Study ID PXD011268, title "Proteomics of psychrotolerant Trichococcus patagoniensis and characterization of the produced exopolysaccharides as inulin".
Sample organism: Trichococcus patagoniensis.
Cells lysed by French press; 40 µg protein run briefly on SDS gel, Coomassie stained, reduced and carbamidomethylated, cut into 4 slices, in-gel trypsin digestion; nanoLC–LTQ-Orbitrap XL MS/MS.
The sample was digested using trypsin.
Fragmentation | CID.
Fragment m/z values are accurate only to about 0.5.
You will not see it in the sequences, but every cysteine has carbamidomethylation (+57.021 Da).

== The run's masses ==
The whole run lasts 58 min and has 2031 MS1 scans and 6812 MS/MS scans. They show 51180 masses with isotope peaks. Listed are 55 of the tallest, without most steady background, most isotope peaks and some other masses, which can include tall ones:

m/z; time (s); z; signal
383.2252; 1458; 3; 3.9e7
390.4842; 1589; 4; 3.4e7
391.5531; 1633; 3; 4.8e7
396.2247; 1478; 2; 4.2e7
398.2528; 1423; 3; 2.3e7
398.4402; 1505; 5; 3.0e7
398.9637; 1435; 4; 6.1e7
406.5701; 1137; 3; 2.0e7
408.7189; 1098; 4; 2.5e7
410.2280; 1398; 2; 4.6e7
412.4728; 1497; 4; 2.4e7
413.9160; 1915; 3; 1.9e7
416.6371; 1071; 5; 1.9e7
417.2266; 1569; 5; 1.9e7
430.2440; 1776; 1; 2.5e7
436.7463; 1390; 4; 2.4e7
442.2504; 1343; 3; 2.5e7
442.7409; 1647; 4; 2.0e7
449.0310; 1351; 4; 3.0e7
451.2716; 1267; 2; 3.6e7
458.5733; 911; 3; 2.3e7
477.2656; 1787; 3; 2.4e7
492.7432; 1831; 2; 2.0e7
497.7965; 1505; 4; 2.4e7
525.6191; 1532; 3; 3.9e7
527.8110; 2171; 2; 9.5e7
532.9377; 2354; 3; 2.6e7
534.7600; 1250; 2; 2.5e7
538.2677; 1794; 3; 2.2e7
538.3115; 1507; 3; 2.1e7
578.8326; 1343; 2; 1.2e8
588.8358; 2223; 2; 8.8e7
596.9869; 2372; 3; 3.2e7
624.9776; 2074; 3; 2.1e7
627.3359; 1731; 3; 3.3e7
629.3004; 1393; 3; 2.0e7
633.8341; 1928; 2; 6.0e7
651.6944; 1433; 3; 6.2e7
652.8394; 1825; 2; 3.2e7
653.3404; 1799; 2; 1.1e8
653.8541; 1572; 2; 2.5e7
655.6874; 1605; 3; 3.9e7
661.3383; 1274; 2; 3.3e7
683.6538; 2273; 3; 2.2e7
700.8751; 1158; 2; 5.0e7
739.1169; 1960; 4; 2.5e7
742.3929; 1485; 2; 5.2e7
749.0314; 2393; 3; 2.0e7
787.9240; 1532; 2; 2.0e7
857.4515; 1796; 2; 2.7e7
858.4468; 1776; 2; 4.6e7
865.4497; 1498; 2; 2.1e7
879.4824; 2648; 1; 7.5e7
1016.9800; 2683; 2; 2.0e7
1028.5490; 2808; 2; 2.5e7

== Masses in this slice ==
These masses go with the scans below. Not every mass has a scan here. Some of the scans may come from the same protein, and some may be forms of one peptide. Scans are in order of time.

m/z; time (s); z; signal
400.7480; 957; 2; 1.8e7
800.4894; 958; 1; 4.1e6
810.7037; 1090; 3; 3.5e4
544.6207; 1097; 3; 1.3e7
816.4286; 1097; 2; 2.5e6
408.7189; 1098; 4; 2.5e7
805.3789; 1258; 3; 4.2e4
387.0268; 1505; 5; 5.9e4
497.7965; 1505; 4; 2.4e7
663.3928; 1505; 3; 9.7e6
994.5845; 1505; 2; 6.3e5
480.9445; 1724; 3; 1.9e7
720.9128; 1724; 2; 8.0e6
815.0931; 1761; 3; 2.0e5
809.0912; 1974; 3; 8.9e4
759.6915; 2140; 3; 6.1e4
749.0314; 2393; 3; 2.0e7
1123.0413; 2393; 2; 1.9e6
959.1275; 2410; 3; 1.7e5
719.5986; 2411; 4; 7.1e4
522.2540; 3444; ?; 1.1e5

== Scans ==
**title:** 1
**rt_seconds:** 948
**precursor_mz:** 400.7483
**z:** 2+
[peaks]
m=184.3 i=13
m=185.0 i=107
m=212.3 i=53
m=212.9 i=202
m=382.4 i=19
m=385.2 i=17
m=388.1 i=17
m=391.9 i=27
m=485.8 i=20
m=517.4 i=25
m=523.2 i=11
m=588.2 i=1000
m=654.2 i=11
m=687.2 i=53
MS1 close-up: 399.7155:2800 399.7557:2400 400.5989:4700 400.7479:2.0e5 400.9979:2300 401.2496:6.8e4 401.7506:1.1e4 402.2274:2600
Peaks accounted for:
  185.0 a2
  212.9 b2
  517.4 y5
  588.2 y6
  687.2 y7
Proposed peptide: LVAEGIAK
Estimated confidence: 99%
From: Small ribosomal subunit protein uS3 (rpsC, A0A2T5IP89)

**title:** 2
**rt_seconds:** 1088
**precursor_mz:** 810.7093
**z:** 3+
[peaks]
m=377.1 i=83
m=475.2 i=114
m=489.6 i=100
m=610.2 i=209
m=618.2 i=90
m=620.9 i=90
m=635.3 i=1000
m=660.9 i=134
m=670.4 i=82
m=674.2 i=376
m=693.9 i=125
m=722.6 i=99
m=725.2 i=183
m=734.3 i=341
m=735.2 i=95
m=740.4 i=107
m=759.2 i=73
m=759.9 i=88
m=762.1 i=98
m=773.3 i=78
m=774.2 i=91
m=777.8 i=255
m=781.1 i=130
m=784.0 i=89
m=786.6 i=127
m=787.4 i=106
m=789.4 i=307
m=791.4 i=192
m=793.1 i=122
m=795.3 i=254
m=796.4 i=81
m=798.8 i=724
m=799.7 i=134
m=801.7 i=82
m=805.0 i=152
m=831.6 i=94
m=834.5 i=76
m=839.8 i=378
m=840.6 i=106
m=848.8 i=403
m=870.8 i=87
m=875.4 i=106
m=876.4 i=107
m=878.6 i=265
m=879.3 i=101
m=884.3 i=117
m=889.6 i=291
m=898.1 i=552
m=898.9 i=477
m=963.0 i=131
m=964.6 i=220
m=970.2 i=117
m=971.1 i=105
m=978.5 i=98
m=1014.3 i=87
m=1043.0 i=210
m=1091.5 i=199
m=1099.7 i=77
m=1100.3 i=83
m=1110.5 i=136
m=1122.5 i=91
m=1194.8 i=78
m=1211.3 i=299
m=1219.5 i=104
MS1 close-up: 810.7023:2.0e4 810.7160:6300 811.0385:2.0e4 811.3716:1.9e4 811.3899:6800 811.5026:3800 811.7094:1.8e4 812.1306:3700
Peaks accounted for:
  377.1 b3
  475.2 y4
  610.2 b11++
  635.3 y5
  660.9 b12++
  670.4 y12++
  674.2 b6
  734.3 y6 or b13++
  777.8 b14++
  839.8 b16-H2O++
  848.8 b16++
  876.4 y8
  878.6 y16++
  898.1 b17++
  978.5 b18++
  1043.0 b19++
  1091.5 b10
  1100.3 b20++
  1110.5 y10
  1211.3 y11
  1219.5 b11
Proposed peptide: M(ox)KTLAIESSNQTM(ox)SAAVCENGR
Estimated confidence: 99%
From: tRNA threonylcarbamoyladenosine biosynthesis protein TsaB (C8U37_12917, A0A2T5I990)

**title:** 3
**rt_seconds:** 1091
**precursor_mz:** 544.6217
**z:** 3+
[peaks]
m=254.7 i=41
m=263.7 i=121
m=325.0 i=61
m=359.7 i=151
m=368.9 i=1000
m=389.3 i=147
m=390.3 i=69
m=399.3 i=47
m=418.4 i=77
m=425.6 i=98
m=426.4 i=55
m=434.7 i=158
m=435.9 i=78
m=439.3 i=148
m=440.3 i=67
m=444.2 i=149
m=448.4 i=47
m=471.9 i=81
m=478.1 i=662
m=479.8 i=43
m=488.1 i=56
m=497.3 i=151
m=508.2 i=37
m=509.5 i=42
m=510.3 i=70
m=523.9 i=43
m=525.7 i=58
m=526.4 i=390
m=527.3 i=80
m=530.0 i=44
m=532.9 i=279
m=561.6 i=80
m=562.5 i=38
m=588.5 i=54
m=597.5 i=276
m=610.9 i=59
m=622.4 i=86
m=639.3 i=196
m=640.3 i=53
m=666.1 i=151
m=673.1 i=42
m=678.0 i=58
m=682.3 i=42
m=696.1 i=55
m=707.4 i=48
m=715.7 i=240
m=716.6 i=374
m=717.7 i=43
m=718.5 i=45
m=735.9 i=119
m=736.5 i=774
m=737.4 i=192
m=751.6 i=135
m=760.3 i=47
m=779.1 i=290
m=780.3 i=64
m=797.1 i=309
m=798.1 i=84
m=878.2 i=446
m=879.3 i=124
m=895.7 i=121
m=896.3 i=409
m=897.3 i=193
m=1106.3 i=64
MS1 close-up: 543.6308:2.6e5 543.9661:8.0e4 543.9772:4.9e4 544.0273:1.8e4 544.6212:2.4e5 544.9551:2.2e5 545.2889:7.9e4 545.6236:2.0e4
Peaks accounted for:
  263.7 y4++
  368.9 y6++
  389.3 y3
  399.3 b8++
  418.4 y7++
  439.3 b4
  478.1 y13+++
  497.3 b10++ or y9++
  508.2 y4-H2O
  510.3 b5
  526.4 y4
  527.3 y4 M+1
  597.5 y11++
  622.4 b12++ or y5-NH3
  639.3 b6 or y5
  666.1 y12++
  673.1 b13++
  716.6 y13++
  718.5 y6-H2O
  736.5 y6
  737.4 y6 M+1
  797.1 b8
  798.1 b8 M+1
  896.3 b9
  897.3 b9 M+1
Proposed peptide: AETHAEGTVPLHTLR
Estimated confidence: 99%
From: Small ribosomal subunit protein uS3 (rpsC, A0A2T5IP89)

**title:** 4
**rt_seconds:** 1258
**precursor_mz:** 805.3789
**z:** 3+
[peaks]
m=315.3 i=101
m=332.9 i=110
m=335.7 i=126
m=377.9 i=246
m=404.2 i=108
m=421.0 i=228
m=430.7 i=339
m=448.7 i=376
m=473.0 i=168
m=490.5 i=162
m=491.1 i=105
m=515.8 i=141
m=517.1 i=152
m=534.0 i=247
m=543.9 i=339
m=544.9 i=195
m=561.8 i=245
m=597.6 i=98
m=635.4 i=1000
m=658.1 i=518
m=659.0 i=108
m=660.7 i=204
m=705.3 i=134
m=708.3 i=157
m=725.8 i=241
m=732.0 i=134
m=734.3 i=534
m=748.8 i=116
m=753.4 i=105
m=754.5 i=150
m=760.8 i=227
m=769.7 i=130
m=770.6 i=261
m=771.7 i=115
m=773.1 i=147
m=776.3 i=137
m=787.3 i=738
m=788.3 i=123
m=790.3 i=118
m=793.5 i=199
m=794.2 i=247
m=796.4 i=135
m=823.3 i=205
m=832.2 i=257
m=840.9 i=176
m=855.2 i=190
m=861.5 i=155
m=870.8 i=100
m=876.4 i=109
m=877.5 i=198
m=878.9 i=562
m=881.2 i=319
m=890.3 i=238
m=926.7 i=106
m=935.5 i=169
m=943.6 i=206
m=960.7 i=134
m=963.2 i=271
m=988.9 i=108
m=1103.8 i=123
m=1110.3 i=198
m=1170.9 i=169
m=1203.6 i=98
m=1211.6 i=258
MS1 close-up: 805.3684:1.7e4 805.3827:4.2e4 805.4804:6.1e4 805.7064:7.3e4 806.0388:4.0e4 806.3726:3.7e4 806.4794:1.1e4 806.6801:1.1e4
Relative to scan 2, this peptide measures about 15.99 Da lighter. The peaks in common include that scan's y5, y8, y10, y11 and y16++. Shifted by that mass, divided by the ion's charge: that scan's b6 to 658.1, b11 to 1203.6, b14++ to 769.7, b16++ to 840.9, b17++ to 890.3.
Peaks accounted for:
  635.4 y5
  658.1 b6
  659.0 b6 M+1
  734.3 y6
  769.7 b14++
  787.3 b7
  788.3 b7 M+1
  840.9 b16++
  876.4 y8
  878.9 y16++
  890.3 b17++
  935.5 y17++
  963.2 y9
  1110.3 y10
  1203.6 b11
  1211.6 y11
Proposed peptide: MKTLAIESSNQTM(ox)SAAVCENGR
Estimated confidence: 90%
From: tRNA threonylcarbamoyladenosine biosynthesis protein TsaB (C8U37_12917, A0A2T5I990)

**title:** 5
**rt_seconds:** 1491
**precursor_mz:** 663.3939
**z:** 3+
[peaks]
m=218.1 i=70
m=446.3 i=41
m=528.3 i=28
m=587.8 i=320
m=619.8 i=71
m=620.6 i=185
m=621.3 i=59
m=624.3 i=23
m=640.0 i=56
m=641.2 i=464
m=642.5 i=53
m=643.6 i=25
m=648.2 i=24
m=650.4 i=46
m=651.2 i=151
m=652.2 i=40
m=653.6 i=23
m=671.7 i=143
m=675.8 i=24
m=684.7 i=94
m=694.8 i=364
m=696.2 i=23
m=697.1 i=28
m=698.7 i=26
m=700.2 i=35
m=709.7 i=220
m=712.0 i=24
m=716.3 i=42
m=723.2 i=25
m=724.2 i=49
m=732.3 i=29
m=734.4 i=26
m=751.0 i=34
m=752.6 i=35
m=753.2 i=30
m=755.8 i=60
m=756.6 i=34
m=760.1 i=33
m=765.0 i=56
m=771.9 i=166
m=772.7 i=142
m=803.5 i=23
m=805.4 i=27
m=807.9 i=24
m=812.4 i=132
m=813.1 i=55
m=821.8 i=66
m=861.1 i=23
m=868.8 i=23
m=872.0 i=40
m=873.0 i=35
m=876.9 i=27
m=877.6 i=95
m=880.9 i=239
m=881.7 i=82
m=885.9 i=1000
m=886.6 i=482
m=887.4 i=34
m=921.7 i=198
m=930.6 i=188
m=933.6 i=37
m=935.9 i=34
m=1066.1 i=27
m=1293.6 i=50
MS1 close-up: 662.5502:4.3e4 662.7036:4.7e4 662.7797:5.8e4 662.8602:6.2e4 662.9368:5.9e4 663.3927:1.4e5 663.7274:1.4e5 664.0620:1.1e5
Peaks accounted for:
  218.1 y2
  446.3 y4
  528.3 y9++
  587.8 b10++ or y15+++
  642.5 y11++
  771.9 b13++
  812.4 y14++
  880.9 y15++
  885.9 b15++
  921.7 b16++ or y16-H2O++
  930.6 y16++
  933.6 b8
Proposed peptide: KVHINIVEIKRPDLDAK
Estimated confidence: 99%
From: Small ribosomal subunit protein uS3 (rpsC, A0A2T5IP89)

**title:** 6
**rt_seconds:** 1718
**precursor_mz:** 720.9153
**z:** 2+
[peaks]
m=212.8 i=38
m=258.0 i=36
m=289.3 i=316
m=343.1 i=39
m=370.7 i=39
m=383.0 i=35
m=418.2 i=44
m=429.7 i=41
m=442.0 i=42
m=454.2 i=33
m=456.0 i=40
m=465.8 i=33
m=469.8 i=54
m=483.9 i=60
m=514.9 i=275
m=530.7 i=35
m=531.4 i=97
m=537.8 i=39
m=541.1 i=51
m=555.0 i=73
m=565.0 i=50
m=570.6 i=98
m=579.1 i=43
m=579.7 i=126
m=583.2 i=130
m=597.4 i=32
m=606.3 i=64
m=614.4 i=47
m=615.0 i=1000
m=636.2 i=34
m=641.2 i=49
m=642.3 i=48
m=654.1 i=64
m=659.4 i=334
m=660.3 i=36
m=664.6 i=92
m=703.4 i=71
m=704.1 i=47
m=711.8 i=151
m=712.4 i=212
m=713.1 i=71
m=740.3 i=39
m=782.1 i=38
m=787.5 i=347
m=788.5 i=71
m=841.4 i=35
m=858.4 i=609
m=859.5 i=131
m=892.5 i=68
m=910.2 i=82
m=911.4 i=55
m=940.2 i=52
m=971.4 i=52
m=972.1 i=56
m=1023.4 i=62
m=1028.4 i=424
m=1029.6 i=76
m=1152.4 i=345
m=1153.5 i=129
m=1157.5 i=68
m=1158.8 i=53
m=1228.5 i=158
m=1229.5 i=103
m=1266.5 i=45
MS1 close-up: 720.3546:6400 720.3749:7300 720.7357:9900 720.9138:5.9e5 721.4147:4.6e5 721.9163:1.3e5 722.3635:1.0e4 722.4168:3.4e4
Peaks accounted for:
  289.3 y2
  418.2 y3
  429.7 y7++
  514.9 y9++
  531.4 y4
  579.7 y10++
  583.2 b6
  615.0 y11++
  636.2 b7-H2O
  641.2 y5-H2O
  659.4 y5
  660.3 y5 M+1
  664.6 y12++
  711.8 precursor-H2O++
  787.5 y6
  788.5 y6 M+1
  841.4 y7-NH3
  858.4 y7
  859.5 y7 M+1
  892.5 b9-H2O
  910.2 b9
  971.4 y8
  1023.4 b10
  1028.4 y9
  1029.6 y9 M+1
  1152.4 b11
  1153.5 b11 M+1
  1157.5 y10
  1228.5 y11
  1229.5 y11 M+1
  1266.5 b12
Proposed peptide: LVAEGIAKQLENR
Estimated confidence: 99%
From: Small ribosomal subunit protein uS3 (rpsC, A0A2T5IP89)

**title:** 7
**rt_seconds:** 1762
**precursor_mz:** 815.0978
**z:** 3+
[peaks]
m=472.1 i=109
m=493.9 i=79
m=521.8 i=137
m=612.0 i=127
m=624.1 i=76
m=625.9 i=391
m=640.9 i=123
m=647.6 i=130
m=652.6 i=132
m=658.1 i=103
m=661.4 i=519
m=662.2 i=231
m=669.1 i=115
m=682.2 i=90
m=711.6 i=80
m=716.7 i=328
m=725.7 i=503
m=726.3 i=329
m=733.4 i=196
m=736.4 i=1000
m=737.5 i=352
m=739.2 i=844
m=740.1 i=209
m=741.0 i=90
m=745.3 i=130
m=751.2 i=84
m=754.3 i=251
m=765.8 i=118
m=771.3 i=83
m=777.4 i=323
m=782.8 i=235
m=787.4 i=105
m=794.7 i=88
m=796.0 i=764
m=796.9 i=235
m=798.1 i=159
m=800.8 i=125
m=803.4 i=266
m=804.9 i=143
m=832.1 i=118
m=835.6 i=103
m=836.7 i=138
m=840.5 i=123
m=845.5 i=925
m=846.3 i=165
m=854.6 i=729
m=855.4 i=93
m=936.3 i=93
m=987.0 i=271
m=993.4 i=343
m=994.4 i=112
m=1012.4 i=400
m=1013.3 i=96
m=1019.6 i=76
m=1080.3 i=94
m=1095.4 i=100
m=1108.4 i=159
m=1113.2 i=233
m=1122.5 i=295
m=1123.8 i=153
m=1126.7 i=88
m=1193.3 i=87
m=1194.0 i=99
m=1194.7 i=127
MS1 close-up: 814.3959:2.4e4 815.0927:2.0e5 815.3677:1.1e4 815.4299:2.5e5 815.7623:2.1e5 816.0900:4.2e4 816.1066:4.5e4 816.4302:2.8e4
Peaks accounted for:
  472.1 b5
  625.9 b12++
  661.4 b13++
  716.7 y13++ or b14-H2O++
  725.7 b14++
  736.4 y6
  737.5 y6 M+1
  739.2 y21+++
  754.3 b15++
  777.4 y22+++
  796.0 b16-H2O++
  804.9 b16++
  845.5 b17-H2O++
  854.6 b17++
  936.3 y8
  993.4 y9
  1012.4 b10
  1013.3 b10 M+1
  1019.6 b20-NH3++
  1095.4 b11-H2O
  1108.4 y21++
  1122.5 y10
Proposed peptide: LN(deam)GADIARAETHAEGTVPLHTLR
Estimated confidence: 60%
From: Small ribosomal subunit protein uS3 (rpsC, A0A2T5IP89), if the peptide is right

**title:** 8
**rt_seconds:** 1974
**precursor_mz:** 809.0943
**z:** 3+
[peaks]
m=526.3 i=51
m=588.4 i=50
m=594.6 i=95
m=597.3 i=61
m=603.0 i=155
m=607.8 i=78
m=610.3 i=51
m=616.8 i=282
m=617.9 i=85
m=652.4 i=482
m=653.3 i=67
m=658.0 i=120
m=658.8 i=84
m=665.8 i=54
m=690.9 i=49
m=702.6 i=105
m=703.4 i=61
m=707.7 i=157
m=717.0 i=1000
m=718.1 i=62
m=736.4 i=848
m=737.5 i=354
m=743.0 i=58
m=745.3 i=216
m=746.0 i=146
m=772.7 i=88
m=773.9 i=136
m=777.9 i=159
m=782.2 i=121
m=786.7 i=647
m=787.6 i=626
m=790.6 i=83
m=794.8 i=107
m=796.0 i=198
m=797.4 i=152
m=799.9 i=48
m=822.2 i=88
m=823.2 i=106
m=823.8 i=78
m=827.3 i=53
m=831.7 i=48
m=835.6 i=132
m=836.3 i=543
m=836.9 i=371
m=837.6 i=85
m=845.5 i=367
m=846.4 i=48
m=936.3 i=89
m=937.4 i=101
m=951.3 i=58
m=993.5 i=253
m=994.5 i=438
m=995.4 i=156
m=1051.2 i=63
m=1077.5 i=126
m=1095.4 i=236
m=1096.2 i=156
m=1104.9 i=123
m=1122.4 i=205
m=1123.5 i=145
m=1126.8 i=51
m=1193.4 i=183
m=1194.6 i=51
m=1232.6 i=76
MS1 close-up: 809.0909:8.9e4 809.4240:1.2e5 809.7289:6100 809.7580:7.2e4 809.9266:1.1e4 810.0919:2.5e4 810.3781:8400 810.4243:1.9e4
Peaks accounted for:
  526.3 y4
  588.4 y11-H2O++
  597.3 y11++
  607.8 b12-H2O++
  616.8 b12++
  652.4 b13++
  665.8 y12++
  717.0 b14++
  736.4 y6
  737.5 y6 M+1
  745.3 b15++
  796.0 b16++
  835.6 y7
  845.5 b17++
  936.3 y8
  993.5 y9
  994.5 b10
  995.4 b10 M+1
  1077.5 b11-H2O
  1095.4 b11
  1122.4 y10
  1123.5 y10 M+1
  1193.4 y11
  1194.6 y11 M+1
  1232.6 b12
Proposed peptide: LN(-nh3)GADIARAETHAEGTVPLHTLR
Estimated confidence: 35%
From: Small ribosomal subunit protein uS3 (rpsC, A0A2T5IP89), if the peptide is right

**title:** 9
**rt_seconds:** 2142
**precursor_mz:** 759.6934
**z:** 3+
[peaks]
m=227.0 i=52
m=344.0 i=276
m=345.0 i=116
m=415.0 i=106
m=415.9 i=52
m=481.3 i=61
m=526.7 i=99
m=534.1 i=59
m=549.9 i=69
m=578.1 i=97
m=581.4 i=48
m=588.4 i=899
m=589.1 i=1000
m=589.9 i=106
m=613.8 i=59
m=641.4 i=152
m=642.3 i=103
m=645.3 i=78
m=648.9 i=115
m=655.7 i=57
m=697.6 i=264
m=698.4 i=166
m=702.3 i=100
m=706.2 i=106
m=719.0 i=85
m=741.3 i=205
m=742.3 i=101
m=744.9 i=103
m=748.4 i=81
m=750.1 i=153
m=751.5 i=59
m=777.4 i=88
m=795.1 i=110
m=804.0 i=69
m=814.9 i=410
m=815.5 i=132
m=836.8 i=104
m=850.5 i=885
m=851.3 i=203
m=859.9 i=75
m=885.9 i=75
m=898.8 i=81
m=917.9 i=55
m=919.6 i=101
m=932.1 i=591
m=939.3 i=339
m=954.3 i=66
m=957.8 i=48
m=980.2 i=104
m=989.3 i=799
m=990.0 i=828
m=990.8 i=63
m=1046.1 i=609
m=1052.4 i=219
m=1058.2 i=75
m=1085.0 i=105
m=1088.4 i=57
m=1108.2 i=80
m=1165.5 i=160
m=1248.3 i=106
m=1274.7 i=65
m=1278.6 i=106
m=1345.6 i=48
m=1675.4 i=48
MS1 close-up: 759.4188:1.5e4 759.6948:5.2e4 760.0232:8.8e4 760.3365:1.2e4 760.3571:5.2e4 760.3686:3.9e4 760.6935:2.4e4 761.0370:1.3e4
Peaks accounted for:
  415.0 b4
  578.1 b5
  641.4 y12++
  706.2 y13++
  748.4 b13-H2O++
  814.9 y14++
  850.5 y15++
  932.1 y16++
  989.3 y17++
  1046.1 y18++
Proposed peptide: ADIDYAW(diox)EEADTTYGKLGVK
Estimated confidence: 35%
From: Small ribosomal subunit protein uS3 (rpsC, A0A2T5IP89), if the peptide is right

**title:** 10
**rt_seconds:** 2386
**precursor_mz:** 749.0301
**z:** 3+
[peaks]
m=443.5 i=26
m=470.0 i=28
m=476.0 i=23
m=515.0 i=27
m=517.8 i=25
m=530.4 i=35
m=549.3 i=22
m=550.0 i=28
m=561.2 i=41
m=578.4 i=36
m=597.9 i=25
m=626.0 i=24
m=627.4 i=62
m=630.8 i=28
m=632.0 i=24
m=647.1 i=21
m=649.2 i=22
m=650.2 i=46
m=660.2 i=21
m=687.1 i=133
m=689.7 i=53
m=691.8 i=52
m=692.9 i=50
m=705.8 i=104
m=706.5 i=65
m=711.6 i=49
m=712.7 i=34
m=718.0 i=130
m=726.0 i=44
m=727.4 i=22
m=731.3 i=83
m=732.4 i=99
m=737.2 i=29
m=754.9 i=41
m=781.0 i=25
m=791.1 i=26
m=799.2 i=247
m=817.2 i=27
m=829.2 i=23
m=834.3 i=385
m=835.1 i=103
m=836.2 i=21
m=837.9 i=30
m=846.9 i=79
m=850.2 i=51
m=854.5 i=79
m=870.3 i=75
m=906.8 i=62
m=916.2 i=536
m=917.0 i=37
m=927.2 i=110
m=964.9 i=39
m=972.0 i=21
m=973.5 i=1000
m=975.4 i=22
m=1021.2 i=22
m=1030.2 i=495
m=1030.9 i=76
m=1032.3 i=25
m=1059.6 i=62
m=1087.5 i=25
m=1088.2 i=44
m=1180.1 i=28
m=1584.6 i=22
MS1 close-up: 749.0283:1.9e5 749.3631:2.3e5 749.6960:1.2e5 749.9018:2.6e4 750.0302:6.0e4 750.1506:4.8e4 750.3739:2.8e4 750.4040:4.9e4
Peaks accounted for:
  578.4 b5
  649.2 b6
  687.1 y18+++
  705.8 y13++
  732.4 b13-H2O++
  799.2 y14++
  834.3 y15++
  916.2 y16++
  972.0 b17++
  973.5 y17++
  1030.2 y18++
  1087.5 y19++
Proposed peptide: ADIDYAWEEADTTYGKLGVK
Estimated confidence: 90%
From: Small ribosomal subunit protein uS3 (rpsC, A0A2T5IP89)

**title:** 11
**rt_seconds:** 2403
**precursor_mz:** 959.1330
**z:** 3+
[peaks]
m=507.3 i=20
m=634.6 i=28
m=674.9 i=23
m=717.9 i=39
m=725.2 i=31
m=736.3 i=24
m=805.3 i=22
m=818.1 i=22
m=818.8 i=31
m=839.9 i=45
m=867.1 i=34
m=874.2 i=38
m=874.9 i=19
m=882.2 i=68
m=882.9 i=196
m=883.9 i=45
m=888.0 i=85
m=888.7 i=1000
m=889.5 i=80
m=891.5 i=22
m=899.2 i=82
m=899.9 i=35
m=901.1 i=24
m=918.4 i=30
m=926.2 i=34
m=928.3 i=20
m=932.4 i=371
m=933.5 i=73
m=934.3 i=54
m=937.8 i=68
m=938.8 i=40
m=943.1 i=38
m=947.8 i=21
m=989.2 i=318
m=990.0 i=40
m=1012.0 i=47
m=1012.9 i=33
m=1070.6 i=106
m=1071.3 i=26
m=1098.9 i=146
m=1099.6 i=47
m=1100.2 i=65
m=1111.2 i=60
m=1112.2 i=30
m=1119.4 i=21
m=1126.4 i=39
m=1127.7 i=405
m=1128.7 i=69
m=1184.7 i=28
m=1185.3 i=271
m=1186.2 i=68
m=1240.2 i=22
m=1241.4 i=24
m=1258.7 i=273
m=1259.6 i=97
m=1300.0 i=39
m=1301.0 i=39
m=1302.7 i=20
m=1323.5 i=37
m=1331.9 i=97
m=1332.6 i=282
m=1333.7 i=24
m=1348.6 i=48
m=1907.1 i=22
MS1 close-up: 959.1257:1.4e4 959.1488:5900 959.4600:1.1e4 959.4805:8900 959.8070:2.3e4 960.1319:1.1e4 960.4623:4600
Peaks accounted for:
  725.2 y13++
  736.3 b7
  805.3 y7
  818.1 y15++
  882.9 y16++
  888.7 y24+++
  899.2 b8
  932.4 y17++
  989.2 y18++
  1070.6 y19++
  1098.9 y20++
  1111.2 b10
  1112.2 b10 M+1
  1127.7 y21++
  1185.3 y22++
  1240.2 b11
  1258.7 y23++
  1302.7 b24++
  1331.9 y24++
  1348.6 y12
Proposed peptide: VIFM(ox)DGGYIVEEGTPAEVFGNPQHPR
Estimated confidence: 99%
From: Amino acid ABC transporter ATP-binding protein (PAAT family) (C8U37_12314, A0A2T5IBQ3)

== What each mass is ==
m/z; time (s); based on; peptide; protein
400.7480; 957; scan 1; LVAEGIAK; rpsC
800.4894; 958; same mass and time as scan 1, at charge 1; LVAEGIAK; rpsC
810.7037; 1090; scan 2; M(ox)KTLAIESSNQTM(ox)SAAVCENGR; tRNA threonylcarbamoyladenosine biosynthesis protein TsaB (A0A2T5I990)
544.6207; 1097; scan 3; AETHAEGTVPLHTLR; rpsC
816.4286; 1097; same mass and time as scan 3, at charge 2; AETHAEGTVPLHTLR; rpsC
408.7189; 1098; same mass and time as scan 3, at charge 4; AETHAEGTVPLHTLR; rpsC
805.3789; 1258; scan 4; MKTLAIESSNQTM(ox)SAAVCENGR; tRNA threonylcarbamoyladenosine biosynthesis protein TsaB (A0A2T5I990)
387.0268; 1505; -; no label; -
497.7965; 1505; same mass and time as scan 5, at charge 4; KVHINIVEIKRPDLDAK; rpsC
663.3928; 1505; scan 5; KVHINIVEIKRPDLDAK; rpsC
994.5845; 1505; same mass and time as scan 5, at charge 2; KVHINIVEIKRPDLDAK; rpsC
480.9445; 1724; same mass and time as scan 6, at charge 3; LVAEGIAKQLENR; rpsC
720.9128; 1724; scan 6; LVAEGIAKQLENR; rpsC
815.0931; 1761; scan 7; LN(deam)GADIARAETHAEGTVPLHTLR (uncertain); rpsC, if the peptide is right
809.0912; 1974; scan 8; LN(-nh3)GADIARAETHAEGTVPLHTLR (only a guess); rpsC, if the peptide is right
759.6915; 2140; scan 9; ADIDYAW(diox)EEADTTYGKLGVK (only a guess); rpsC, if the peptide is right
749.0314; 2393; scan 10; ADIDYAWEEADTTYGKLGVK; rpsC
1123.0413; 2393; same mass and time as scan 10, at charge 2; ADIDYAWEEADTTYGKLGVK; rpsC
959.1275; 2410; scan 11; VIFM(ox)DGGYIVEEGTPAEVFGNPQHPR; Amino acid ABC transporter ATP-binding protein (PAAT family) (A0A2T5IBQ3)
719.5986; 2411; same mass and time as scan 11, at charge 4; VIFM(ox)DGGYIVEEGTPAEVFGNPQHPR; Amino acid ABC transporter ATP-binding protein (PAAT family) (A0A2T5IBQ3)
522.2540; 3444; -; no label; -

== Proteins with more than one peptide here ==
- Scans 1, 3, 5, 6 and 10: 5 peptides of Small ribosomal subunit protein uS3 (rpsC, A0A2T5IP89). These scans cover residues 97-126 and 164-198 of its 218 residues. Scans 7, 8 and 9 may belong here too.